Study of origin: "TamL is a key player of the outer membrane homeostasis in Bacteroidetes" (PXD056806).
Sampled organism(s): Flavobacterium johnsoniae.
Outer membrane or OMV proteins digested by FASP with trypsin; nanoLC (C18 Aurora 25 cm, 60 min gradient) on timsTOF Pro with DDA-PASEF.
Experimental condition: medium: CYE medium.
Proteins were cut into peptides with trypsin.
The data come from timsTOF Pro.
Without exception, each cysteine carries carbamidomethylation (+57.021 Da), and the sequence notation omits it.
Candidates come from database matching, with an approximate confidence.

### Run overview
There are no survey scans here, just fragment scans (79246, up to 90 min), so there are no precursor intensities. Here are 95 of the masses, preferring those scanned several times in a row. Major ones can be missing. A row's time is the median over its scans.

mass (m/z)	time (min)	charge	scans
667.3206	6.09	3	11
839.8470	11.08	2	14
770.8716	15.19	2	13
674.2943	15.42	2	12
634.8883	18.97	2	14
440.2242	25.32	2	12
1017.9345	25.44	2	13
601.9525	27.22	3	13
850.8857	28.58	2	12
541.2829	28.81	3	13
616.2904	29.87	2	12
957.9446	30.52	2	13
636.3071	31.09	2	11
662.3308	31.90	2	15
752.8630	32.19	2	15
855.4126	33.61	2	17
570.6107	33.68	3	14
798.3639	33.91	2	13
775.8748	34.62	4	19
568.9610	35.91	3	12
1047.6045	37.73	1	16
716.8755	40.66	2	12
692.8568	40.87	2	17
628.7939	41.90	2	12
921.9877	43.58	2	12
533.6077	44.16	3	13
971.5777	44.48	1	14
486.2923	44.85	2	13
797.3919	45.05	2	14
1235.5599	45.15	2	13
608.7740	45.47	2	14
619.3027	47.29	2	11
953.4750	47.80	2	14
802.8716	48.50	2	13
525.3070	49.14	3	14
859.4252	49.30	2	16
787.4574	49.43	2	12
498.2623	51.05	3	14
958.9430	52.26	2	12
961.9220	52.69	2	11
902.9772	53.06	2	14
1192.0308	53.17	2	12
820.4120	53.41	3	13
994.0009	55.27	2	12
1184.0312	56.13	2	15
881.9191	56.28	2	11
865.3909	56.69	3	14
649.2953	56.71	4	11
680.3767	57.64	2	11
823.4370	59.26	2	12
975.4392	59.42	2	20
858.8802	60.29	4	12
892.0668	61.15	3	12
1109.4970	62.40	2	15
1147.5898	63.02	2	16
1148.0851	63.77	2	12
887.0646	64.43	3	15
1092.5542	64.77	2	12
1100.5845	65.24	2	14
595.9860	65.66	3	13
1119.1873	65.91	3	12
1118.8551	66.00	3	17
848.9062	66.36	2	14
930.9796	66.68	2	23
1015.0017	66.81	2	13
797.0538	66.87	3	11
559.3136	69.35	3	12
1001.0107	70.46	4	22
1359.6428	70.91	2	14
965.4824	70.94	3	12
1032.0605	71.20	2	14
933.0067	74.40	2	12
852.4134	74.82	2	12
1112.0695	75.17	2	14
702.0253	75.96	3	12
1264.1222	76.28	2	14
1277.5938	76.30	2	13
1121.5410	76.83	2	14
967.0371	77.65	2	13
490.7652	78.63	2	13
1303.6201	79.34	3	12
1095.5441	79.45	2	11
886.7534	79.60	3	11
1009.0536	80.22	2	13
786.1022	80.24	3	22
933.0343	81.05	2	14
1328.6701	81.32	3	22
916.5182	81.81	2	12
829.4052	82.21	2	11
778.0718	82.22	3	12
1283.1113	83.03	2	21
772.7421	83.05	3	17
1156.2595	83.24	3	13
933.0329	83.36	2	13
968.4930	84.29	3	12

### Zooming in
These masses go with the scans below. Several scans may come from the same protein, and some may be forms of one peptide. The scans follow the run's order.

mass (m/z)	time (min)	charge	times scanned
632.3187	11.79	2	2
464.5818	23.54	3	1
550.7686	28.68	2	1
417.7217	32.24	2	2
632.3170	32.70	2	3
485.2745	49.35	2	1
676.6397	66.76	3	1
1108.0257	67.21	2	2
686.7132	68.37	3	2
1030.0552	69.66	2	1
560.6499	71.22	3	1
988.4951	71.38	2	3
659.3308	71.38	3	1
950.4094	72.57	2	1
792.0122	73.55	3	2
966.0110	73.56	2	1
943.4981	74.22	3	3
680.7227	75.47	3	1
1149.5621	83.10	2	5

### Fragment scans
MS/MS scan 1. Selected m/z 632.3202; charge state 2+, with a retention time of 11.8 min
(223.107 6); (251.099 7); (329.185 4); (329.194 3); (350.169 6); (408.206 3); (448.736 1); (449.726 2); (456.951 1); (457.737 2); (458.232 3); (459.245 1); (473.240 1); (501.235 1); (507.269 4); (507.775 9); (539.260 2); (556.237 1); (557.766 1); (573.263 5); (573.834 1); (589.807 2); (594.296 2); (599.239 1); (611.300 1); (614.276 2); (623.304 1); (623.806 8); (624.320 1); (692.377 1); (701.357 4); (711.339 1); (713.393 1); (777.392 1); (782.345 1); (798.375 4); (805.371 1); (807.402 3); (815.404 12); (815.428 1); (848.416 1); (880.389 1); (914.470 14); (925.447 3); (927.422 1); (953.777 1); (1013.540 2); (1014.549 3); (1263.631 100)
Fragment annotation:
329.194	y3 +GPR
458.232	y4 +E
573.263	y5 +D
701.357	y6 +K
815.404	y7 +N
408.206	y7++
914.470	y8 +V
457.737	y8++
1013.540	y9 +V
507.269	y9++
251.099	b2 +SY
350.169	b3 +V
556.237	y5-NH3
798.375	y7-NH3
448.736	y8-H2O++
223.107	a2
623.304	parent-H2O++
623.806	parent-NH3++
1263.631	parent
1014.549	y9 M+1
Interpretation: SYVVNKDEGPR
Estimated confidence: 99%
Competing matches: nothing close
From: acetyl-CoA C-acyltransferase (SAMN05444388_102311, A0A1M5IZT2)

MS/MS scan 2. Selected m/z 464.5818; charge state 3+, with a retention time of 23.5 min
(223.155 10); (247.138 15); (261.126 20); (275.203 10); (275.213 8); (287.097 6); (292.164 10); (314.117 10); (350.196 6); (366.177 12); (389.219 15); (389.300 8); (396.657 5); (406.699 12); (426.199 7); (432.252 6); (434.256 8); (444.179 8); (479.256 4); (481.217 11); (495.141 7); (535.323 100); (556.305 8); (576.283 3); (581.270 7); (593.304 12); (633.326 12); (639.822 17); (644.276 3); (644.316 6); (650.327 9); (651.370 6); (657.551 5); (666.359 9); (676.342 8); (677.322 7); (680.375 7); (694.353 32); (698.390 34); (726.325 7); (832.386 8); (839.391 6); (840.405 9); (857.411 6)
Fragment annotation:
275.203	y2 +KK
535.323	y4 +PY
698.390	y5 +Y
639.822	y10++
479.256	b4
593.304	b5 +N
694.353	b6 +T
857.411	b7 +Y
576.283	b5-NH3
676.342	b6-H2O
677.322	b6-NH3
839.391	b7-H2O
840.405	b7-NH3
223.155	a2
666.359	a6
292.164	internal YK
366.177	internal HLD
389.219	internal PYK
Interpretation: IHLDNTYPYKK
Estimated confidence: 98%
Competing matches: nothing close
From: Hypothetical lipoprotein (Fjoh_0050, A5FNX9)

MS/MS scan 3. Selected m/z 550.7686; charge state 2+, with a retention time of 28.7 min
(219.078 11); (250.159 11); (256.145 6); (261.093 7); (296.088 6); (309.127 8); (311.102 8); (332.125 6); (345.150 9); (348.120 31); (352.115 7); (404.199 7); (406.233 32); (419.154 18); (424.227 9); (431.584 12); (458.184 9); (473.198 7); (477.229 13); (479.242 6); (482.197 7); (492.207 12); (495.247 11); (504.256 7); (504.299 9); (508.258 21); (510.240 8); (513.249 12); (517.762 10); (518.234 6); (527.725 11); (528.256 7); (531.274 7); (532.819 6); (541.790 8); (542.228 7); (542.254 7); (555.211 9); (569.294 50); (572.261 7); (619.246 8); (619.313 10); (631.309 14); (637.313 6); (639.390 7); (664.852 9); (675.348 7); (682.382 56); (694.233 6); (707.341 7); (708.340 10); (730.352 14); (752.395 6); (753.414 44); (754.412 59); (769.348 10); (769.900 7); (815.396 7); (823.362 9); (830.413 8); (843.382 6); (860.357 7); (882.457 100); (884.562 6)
Fragment annotation:
406.233	y4
569.294	y5 +Y
682.382	y6 +I
753.414	y7 +A
882.457	y8 +E
219.078	b2 +SM
348.120	b3 +E
419.154	b4 +A
542.254	parent-NH3++
332.125	internal MEA
Interpretation: SMEAIYATSK
Estimated confidence: 99%
Competing matches: nothing close
From: Efflux transporter, RND family, MFP subunit (Fjoh_4286, A5FBW7)

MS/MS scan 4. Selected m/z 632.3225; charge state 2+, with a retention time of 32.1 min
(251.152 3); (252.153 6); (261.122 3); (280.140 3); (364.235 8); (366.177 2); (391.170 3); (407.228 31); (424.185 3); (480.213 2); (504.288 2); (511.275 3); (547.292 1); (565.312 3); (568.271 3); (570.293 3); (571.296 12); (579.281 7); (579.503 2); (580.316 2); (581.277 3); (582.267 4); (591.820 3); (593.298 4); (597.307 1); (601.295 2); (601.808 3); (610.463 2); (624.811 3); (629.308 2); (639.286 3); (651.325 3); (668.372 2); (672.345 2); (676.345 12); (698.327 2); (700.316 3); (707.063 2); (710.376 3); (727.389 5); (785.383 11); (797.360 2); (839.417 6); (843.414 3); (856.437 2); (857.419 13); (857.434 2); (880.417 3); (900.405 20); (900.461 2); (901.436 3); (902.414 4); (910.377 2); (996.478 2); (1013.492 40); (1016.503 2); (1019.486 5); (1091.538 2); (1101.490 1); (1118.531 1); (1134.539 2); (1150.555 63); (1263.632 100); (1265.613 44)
Compared with scan 2, this peptide measures about 128.09 Da lighter. Shared peaks include that scan's b5 and b7. Shifted by that mass: that scan's y4 to 407.228 (y3 here), y5 to 570.293 (y4 here).
Fragment annotation:
407.228	y3 +PYK
570.293	y4 +Y
785.383	y6 +NT
900.405	y7 +D
1013.492	y8 +L
1150.555	y9 +H
251.152	b2 +IH
364.235	b3 +L
593.298	b5 +DN
857.419	b7 +TY
996.478	y8-NH3
676.345	b6-H2O
839.417	b7-H2O
565.312	a5
1263.632	parent
261.122	internal YP
366.177	internal HLD
424.185	internal YPY
Interpretation: IHLDNTYPYK
Estimated confidence: 99%
Competing matches: nothing close
From: Hypothetical lipoprotein (Fjoh_0050, A5FNX9)

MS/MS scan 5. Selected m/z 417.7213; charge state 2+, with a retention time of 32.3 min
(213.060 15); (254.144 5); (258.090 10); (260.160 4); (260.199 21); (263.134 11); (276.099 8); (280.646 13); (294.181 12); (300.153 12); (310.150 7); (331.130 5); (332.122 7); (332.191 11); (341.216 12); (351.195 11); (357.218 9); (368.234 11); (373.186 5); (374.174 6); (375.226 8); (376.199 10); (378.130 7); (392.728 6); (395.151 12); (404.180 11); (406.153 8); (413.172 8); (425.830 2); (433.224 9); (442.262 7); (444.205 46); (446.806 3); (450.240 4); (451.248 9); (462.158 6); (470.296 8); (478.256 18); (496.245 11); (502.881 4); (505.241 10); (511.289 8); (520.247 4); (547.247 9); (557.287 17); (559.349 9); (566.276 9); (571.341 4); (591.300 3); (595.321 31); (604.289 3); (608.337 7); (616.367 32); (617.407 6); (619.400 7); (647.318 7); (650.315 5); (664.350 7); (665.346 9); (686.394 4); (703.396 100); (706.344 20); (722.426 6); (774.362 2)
Fragment annotation:
260.199	y2 +LK
375.226	y3 +D
559.349	y5 +AL
616.367	y6 +G
703.396	y7 +S
276.099	b3 +MSG
357.218	y3-H2O
470.296	y4-H2O
258.090	b3-H2O
Interpretation: MSGALDLK
Estimated confidence: 98%
Competing matches: nothing close
From: Efflux transporter, RND family, MFP subunit (Fjoh_4286, A5FBW7)

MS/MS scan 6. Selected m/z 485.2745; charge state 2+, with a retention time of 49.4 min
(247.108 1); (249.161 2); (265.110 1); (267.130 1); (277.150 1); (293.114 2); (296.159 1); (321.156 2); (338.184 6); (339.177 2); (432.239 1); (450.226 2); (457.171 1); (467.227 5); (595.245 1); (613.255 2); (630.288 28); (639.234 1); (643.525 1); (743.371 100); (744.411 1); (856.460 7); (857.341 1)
Fragment annotation:
338.184	y2 +YR
467.227	y3 +E
630.288	y4 +Y
743.371	y5 +L
856.460	y6 +I
321.156	y2-NH3
293.114	internal YE
Interpretation: IILYEYR
Estimated confidence: 99%
Competing matches: nothing close
From: Uncharacterized protein (SAMN05444388_101252, A0A1M5G4N1)

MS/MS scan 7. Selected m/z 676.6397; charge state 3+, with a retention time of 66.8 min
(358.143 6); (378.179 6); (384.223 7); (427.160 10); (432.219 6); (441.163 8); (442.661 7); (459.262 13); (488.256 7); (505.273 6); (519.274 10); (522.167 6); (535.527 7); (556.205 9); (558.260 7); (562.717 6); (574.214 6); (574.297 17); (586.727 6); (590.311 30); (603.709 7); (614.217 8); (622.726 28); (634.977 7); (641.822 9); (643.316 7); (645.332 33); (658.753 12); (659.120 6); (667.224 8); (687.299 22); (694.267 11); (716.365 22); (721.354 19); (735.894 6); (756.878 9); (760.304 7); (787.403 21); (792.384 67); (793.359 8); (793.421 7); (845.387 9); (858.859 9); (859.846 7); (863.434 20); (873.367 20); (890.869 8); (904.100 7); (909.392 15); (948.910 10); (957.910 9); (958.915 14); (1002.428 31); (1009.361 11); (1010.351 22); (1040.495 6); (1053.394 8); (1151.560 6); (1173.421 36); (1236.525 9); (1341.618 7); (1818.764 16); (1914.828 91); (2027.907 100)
Fragment annotation:
519.274	y4
590.311	y5 +A
721.354	y6 +M
792.384	y7 +A
863.434	y8 +A
432.219	y8++
1341.618	y11 +WEY
793.359	y13++ +DE
858.859	y14++ +M
909.392	y15++ +T
1914.828	y16 +P
957.910	y16++
558.260	b5
687.299	b6 +E
873.367	b7 +W
1002.428	b8 +E
1236.525	b10 +YA
948.910	y16-H2O++
845.387	a7
2027.907	parent
574.214	internal PTMDE
Interpretation: LPTMDEWEYAAMADEKK
Estimated confidence: 99%
Competing matches: nothing close
From: Formylglycine-generating enzyme, required for sulfatase activity, contains SUMF1/FGE domain (SAMN05444388_105163, A0A1M5NXV8)

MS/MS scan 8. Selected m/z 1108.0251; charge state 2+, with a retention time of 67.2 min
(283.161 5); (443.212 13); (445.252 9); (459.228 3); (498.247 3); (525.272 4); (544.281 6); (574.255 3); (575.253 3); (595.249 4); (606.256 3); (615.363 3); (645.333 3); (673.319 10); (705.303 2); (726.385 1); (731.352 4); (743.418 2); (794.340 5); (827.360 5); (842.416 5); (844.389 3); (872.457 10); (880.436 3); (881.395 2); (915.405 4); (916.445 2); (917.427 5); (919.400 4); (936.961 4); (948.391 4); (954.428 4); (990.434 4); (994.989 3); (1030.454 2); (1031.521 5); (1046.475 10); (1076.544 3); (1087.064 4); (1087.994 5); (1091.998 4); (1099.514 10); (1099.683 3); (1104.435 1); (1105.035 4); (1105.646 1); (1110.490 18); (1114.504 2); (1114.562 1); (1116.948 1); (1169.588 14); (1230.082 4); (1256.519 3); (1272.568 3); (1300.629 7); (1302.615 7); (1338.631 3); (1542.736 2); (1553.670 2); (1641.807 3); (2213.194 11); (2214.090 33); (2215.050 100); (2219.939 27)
Fragment annotation:
445.252	y4
615.363	y6 +GL
743.418	y7 +Q
872.457	y8 +E
1169.588	y11 +PEA
1300.629	y12 +M
1542.736	y15 +GNA
1641.807	y16 +V
443.212	b4
574.255	b5 +M
673.319	b6 +V
844.389	b8 +GN
1046.475	b10 +AM
1272.568	b12 +PE
726.385	y7-NH3
827.360	b8-NH3
645.333	a6
1099.514	parent-NH3++
2215.050	parent
Interpretation: IDDVMVGNAMPEAEQGLNVGR
Estimated confidence: 99%
Competing matches: nothing close
From: acetyl-CoA C-acyltransferase (SAMN05444388_102311, A0A1M5IZT2)

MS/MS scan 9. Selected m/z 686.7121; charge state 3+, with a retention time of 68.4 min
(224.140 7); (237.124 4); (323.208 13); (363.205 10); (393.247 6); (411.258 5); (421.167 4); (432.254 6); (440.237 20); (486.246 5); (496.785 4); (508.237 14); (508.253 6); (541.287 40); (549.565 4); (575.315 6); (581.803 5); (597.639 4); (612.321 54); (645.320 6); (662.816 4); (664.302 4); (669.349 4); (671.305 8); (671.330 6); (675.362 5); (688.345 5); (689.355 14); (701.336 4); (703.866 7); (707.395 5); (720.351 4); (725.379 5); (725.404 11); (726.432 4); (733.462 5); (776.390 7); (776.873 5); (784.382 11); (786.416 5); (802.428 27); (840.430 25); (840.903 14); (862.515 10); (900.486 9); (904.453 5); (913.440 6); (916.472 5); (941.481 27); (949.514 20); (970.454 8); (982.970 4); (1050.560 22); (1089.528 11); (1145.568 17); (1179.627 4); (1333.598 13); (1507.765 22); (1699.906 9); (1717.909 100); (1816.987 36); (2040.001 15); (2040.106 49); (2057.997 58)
Fragment annotation:
575.315	y5
689.355	y6 +N
802.428	y7 +I
949.514	y8 +F
1050.560	y9 +T
703.866	y12++ +VEQ
1507.765	y13 +T
1717.909	y15 +PI
1816.987	y16 +V
645.320	y11-H2O++
1699.906	y15-H2O
900.486	y16-NH3++
224.140	b2-H2O
323.208	b3-H2O
733.462	b7-H2O
862.515	b8-H2O
411.258	internal VPIT
Interpretation: QIVPITVEQTFINENGKK
Estimated confidence: 99%
Competing matches: nothing close
From: acetyl-CoA C-acyltransferase (SAMN05444388_102311, A0A1M5IZT2)
Likely also present: SYKEYLEGFTDIATGHAR (3+), giving y4 440.237, b4 508.237, y5 541.287, y6 612.321, b5 671.305, y7 725.404, b6 784.382, y8 840.430, y9 941.481, b8 970.454, y11 1145.568, b11 1333.598

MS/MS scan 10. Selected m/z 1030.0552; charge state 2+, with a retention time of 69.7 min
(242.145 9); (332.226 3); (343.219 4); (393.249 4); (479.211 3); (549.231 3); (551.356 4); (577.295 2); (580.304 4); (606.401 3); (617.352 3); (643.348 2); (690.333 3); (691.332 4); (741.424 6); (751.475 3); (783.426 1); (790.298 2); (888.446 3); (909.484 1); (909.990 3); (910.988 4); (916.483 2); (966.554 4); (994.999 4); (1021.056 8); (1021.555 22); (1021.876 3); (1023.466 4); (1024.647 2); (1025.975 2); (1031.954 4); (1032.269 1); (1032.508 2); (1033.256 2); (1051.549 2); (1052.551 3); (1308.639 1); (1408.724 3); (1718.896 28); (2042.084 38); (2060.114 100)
Relative to scan 9, the neutral mass is about 0.98 Da heavier. Moved by the same mass: scan 9's y6 to 690.333, y9 to 1051.549, y15 to 1718.896.
Fragment annotation:
332.226	y3 +GKK
690.333	y6 +NEN(+0.98)
1051.549	y9 +TFI
1308.639	y11 +EQ
1718.896	y15
909.484	y16++ +V
551.356	b5
751.475	b7 +TV
1021.056	parent-H2O++
1021.555	parent-NH3++
Interpretation: QIVPITVEQTFINEN(+0.98)GKK
Estimated confidence: 75%
Competing matches: QIVPITVEQTFIN(+0.98)ENGKK, 10%; none of these, 15%
From: acetyl-CoA C-acyltransferase (SAMN05444388_102311, A0A1M5IZT2)

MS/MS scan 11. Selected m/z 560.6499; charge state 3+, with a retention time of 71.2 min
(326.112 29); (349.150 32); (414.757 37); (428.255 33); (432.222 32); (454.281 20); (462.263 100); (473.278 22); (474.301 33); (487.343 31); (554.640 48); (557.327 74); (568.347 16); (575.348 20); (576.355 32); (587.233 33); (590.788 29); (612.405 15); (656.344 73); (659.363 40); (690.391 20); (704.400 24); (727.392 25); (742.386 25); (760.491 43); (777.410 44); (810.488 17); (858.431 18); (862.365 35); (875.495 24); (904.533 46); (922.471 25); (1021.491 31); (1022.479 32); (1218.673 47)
Fragment annotation:
462.263	y4
575.348	y5 +I
777.410	y7 +SD
612.405	b6
1218.673	b12
414.757	b8-H2O++
554.640	parent-H2O+++
349.150	internal GFSG
Interpretation: KITVLGFSGSDILSSR
Estimated confidence: 90%
Competing matches: nothing close
From: Uncharacterized protein (SAMN05444388_101252, A0A1M5G4N1)

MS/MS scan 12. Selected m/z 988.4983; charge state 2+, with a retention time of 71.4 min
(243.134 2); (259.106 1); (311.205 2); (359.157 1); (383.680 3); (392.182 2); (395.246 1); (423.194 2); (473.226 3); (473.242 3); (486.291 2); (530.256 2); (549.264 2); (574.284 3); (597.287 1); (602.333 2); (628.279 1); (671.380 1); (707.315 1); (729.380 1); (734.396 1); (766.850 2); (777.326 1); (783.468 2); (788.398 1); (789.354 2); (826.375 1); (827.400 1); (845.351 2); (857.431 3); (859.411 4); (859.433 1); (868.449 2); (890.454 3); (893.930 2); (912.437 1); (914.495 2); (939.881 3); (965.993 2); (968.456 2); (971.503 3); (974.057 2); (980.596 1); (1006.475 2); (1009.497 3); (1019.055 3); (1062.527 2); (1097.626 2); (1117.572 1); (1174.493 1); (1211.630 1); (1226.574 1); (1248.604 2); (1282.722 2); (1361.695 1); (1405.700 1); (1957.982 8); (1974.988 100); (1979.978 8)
Fragment annotation:
473.242	y4
574.284	y5 +T
859.411	y8 +GDL
1006.475	y9 +F
1248.604	y11 +EI
1361.695	y12 +I
243.134	b2 +EI
857.431	b7
1117.572	b9 +IF
359.157	y3-NH3
597.287	b5-H2O
Interpretation: EIEDKIEIFGDLTPNDK
Estimated confidence: 90%
Competing matches: nothing close
From: Efflux transporter, RND family, MFP subunit (Fjoh_4286, A5FBW7)

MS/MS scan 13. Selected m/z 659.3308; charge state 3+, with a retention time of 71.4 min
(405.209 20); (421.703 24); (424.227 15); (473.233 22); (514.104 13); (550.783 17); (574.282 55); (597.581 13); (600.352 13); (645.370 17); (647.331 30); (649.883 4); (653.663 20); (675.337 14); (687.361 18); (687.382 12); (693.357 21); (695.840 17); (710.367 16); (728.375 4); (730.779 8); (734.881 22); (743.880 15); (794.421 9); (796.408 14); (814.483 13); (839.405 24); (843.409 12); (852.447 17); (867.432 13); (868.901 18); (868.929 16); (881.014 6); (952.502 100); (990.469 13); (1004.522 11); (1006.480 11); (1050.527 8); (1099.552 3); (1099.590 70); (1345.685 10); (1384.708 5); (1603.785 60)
The same neutral mass as scan 12, in a different charge state and at about the same time. Recurring here: scan 12's y4, y5 and y9.
Fragment annotation:
473.233	y4
574.282	y5 +T
687.361	y6 +L
1006.480	y9 +FGD
867.432	y15++
728.375	b6
421.703	y8-NH3++
710.367	b6-H2O
839.405	b7-H2O
952.502	b8-H2O
1099.552	b9-H2O
550.783	b9-NH3++
1384.708	b12-H2O
743.880	b13-NH3++
653.663	parent-NH3+++
Interpretation: EIEDKIEIFGDLTPNDK
Estimated confidence: 90%
Competing matches: nothing close
From: Efflux transporter, RND family, MFP subunit (Fjoh_4286, A5FBW7)

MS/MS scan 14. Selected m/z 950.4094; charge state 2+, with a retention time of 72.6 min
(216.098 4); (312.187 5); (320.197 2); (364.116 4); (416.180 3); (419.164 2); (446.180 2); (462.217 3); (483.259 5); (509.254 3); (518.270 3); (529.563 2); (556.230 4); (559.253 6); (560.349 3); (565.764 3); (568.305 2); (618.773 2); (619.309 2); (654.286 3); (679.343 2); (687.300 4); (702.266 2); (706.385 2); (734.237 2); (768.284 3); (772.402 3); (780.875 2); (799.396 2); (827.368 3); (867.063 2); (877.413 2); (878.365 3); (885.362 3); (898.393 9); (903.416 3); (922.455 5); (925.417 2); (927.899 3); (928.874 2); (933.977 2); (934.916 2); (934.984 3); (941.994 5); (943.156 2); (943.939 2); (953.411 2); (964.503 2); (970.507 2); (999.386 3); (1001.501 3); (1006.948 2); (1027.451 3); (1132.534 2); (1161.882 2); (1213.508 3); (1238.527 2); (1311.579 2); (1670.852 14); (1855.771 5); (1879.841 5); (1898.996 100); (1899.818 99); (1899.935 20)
Relative to scan 7, this peptide measures about 128.09 Da lighter. Shared peaks include that scan's b6. Moved by the same mass: that scan's y5 to 462.217 (y4 here), y11 to 1213.508 (y10 here).
Fragment annotation:
462.217	y4
898.393	y8
1027.451	y9 +E
1213.508	y10 +W
312.187	b3 +LPT
687.300	b6 +MDE
885.362	y15-NH3++
Interpretation: LPTMDEWEYAAMADEK
Estimated confidence: 90%
Competing matches: nothing close
From: Formylglycine-generating enzyme, required for sulfatase activity, contains SUMF1/FGE domain (SAMN05444388_105163, A0A1M5NXV8)

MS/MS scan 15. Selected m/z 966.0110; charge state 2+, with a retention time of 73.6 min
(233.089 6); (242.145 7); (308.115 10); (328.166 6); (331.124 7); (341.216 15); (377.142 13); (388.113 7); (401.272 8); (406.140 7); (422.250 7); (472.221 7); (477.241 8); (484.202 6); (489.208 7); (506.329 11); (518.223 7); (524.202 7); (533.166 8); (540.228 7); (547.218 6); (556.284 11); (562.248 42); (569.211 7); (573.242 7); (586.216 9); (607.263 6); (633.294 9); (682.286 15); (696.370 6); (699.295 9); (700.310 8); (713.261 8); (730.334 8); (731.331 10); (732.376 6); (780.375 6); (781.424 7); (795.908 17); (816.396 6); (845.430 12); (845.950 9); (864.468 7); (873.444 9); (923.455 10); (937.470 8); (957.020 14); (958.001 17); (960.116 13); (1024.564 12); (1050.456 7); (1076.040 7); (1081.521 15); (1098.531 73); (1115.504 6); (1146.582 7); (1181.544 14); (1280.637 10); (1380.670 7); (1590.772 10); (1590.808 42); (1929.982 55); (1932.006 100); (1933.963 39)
Fragment annotation: -
Interpretation: no reliable match

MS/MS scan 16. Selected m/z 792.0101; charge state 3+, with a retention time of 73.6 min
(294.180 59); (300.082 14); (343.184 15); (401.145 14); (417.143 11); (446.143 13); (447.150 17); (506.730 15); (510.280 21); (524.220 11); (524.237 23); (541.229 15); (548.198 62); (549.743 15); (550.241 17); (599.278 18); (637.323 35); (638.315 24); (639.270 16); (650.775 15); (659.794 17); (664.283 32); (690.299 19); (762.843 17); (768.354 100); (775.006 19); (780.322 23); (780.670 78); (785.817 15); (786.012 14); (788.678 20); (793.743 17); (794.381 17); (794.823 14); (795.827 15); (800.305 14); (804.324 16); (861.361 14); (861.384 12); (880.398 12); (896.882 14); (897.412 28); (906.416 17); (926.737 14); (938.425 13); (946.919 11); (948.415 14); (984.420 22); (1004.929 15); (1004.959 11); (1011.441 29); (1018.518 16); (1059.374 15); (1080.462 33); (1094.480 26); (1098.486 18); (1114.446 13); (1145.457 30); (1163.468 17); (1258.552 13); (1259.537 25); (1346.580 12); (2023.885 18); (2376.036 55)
Fragment annotation:
294.180	y2 +FK
524.237	y4 +DD
637.323	y5 +L
768.354	y6 +M
897.412	y7 +E
1011.441	y8 +N
1098.486	y9 +S
549.743	y9++
762.843	y13++
1094.480	y18++
1163.468	b10
1114.446	b19++
1080.462	y9-H2O
541.229	y9-NH3++
946.919	y16-NH3++
447.150	b4-H2O
548.198	b5-H2O
1145.457	b10-H2O
1258.552	b11-H2O
794.823	b14-H2O++
786.012	parent-H2O+++
550.241	y9++ M+1
Interpretation: EGYDTFHPSELSNEMLDDFK
Estimated confidence: 99%
Competing matches: nothing close
From: Uncharacterized protein (SAMN05444388_101252, A0A1M5G4N1)

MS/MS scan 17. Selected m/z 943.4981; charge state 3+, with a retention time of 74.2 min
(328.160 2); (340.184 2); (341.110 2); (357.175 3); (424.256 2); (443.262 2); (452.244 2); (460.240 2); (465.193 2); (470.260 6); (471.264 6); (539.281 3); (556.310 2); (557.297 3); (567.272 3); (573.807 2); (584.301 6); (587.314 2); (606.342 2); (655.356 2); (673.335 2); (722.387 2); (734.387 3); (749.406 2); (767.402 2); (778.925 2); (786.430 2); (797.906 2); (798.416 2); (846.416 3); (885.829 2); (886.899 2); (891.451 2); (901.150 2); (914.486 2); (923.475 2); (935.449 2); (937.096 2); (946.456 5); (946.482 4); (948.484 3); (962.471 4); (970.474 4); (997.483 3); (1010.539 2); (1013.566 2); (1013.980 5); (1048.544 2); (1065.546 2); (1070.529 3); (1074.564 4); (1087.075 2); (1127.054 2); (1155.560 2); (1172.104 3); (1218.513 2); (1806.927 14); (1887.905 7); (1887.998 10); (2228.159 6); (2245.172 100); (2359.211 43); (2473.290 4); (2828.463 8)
Fragment annotation:
997.483	y10
1806.927	y19
1074.564	y22++ +EIV
2245.172	y23 +P
2359.211	y24 +N
357.175	b3 +ELN
470.260	b4 +I
584.301	b5 +N
923.475	b8 +PEI
1887.998	y20-H2O
1065.546	y22-H2O++
2228.159	y23-NH3
452.244	b4-H2O
567.272	b5-NH3
556.310	a5
2828.463	parent
328.160	internal NVN
340.184	internal PEI
Interpretation: ELNINPEIVNVNGGAIALGHPLGCTGAK
Estimated confidence: 90%
Competing matches: nothing close
From: acetyl-CoA C-acyltransferase (SAMN05444388_102311, A0A1M5IZT2)

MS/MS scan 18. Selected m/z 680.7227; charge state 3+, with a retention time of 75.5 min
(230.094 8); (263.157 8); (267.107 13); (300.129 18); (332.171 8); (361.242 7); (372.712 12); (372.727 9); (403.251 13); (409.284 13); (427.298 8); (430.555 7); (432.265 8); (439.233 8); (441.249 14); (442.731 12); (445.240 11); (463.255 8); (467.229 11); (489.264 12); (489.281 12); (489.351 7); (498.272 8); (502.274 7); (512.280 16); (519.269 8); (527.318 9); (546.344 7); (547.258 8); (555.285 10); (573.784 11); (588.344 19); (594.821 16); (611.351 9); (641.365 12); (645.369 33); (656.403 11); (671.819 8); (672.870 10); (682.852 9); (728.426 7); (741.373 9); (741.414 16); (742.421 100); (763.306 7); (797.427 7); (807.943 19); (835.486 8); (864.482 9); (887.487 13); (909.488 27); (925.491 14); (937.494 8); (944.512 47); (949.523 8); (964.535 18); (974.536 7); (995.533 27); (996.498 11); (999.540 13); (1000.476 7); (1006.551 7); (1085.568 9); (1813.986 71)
Fragment annotation:
489.281	y4
588.344	y5 +V
645.369	y6 +G
742.421	y7 +P
1085.568	y10 +EDV
1813.986	y17
427.298	b4
728.426	b7 +MGL
409.284	b4-H2O
641.365	b12-NH3++
Interpretation: LISLMGLKVEDVPGVTVNR
Estimated confidence: 90%
Competing matches: nothing close
From: acetyl-CoA C-acyltransferase (SAMN05444388_102311, A0A1M5IZT2)

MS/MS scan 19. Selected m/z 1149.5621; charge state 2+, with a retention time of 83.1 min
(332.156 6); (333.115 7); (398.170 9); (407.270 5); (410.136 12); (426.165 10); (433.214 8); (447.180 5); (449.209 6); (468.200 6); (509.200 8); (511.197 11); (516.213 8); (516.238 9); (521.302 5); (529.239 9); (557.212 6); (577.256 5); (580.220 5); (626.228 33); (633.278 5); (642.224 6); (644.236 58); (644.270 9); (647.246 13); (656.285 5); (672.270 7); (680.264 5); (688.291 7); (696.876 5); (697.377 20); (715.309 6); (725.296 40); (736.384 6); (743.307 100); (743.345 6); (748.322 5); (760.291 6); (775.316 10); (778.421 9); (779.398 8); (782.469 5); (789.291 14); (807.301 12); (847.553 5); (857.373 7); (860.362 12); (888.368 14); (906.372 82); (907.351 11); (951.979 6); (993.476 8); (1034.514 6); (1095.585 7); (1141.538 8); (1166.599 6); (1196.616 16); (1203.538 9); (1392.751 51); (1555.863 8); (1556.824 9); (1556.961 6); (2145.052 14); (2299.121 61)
Fragment annotation:
407.270	y3 +FIK
521.302	y4 +N
1095.585	y9
1196.616	y10 +T
1392.751	y12 +PV
696.876	y12++
778.421	y13++ +Y
398.170	b3 +SFY
644.236	b5 +MD
743.307	b6 +V
906.372	b7 +Y
1203.538	b10 +PVT
511.197	b4-H2O
626.228	b5-H2O
725.296	b6-H2O
888.368	b7-H2O
715.309	a6
410.136	internal YMD
Interpretation: SFYMDVYPVTNAEFLNFIK
Estimated confidence: 90%
Competing matches: nothing close
From: Formylglycine-generating enzyme, required for sulfatase activity, contains SUMF1/FGE domain (SAMN05444388_105163, A0A1M5NXV8)

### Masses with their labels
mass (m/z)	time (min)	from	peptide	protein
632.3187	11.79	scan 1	SYVVNKDEGPR	acetyl-CoA C-acyltransferase (A0A1M5IZT2)
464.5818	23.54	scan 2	IHLDNTYPYKK	Hypothetical lipoprotein (A5FNX9)
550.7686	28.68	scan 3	SMEAIYATSK	Efflux transporter, RND family, MFP subunit (A5FBW7)
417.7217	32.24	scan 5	MSGALDLK	Efflux transporter, RND family, MFP subunit (A5FBW7)
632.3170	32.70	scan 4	IHLDNTYPYK	Hypothetical lipoprotein (A5FNX9)
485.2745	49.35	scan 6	IILYEYR	Uncharacterized protein (A0A1M5G4N1)
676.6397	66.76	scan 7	LPTMDEWEYAAMADEKK	Formylglycine-generating enzyme, required for sulfatase activity, contains SUMF1/FGE domain (A0A1M5NXV8)
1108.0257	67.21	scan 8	IDDVMVGNAMPEAEQGLNVGR	acetyl-CoA C-acyltransferase (A0A1M5IZT2)
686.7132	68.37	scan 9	QIVPITVEQTFINENGKK	acetyl-CoA C-acyltransferase (A0A1M5IZT2)
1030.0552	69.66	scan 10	QIVPITVEQTFINEN(+0.98)GKK (site uncertain)	acetyl-CoA C-acyltransferase (A0A1M5IZT2)
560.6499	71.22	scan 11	KITVLGFSGSDILSSR	Uncharacterized protein (A0A1M5G4N1)
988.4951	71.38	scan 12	EIEDKIEIFGDLTPNDK	Efflux transporter, RND family, MFP subunit (A5FBW7)
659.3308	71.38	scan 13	EIEDKIEIFGDLTPNDK	Efflux transporter, RND family, MFP subunit (A5FBW7)
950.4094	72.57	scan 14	LPTMDEWEYAAMADEK	Formylglycine-generating enzyme, required for sulfatase activity, contains SUMF1/FGE domain (A0A1M5NXV8)
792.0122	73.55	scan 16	EGYDTFHPSELSNEMLDDFK	Uncharacterized protein (A0A1M5G4N1)
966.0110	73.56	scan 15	unknown	-
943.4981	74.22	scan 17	ELNINPEIVNVNGGAIALGHPLGCTGAK	acetyl-CoA C-acyltransferase (A0A1M5IZT2)
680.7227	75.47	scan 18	LISLMGLKVEDVPGVTVNR	acetyl-CoA C-acyltransferase (A0A1M5IZT2)
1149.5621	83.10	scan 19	SFYMDVYPVTNAEFLNFIK	Formylglycine-generating enzyme, required for sulfatase activity, contains SUMF1/FGE domain (A0A1M5NXV8)

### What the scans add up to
- Scans 1, 8, 9, 10, 17 and 18: 5 peptides of acetyl-CoA C-acyltransferase (SAMN05444388_102311, A0A1M5IZT2). These scans cover residues 50-89, 190-207, 211-221 and 330-357 of its 393 residues.
- Scans 2 and 4: 2 peptides of Hypothetical lipoprotein (Fjoh_0050, A5FNX9). These scans cover residues 377-387 of its 388 residues.
- Scans 3, 5, 12 and 13: 3 peptides of Efflux transporter, RND family, MFP subunit (Fjoh_4286, A5FBW7). These scans cover residues 111-120, 251-258 and 328-344 of its 361 residues.
- Scans 6, 11 and 16: 3 peptides of Uncharacterized protein (SAMN05444388_101252, A0A1M5G4N1). These scans cover residues 57-72 and 179-205 of its 218 residues.
- Scans 7, 14 and 19: 3 peptides of Formylglycine-generating enzyme, required for sulfatase activity, contains SUMF1/FGE domain (SAMN05444388_105163, A0A1M5NXV8). These scans cover residues 49-67 and 124-140 of its 258 residues.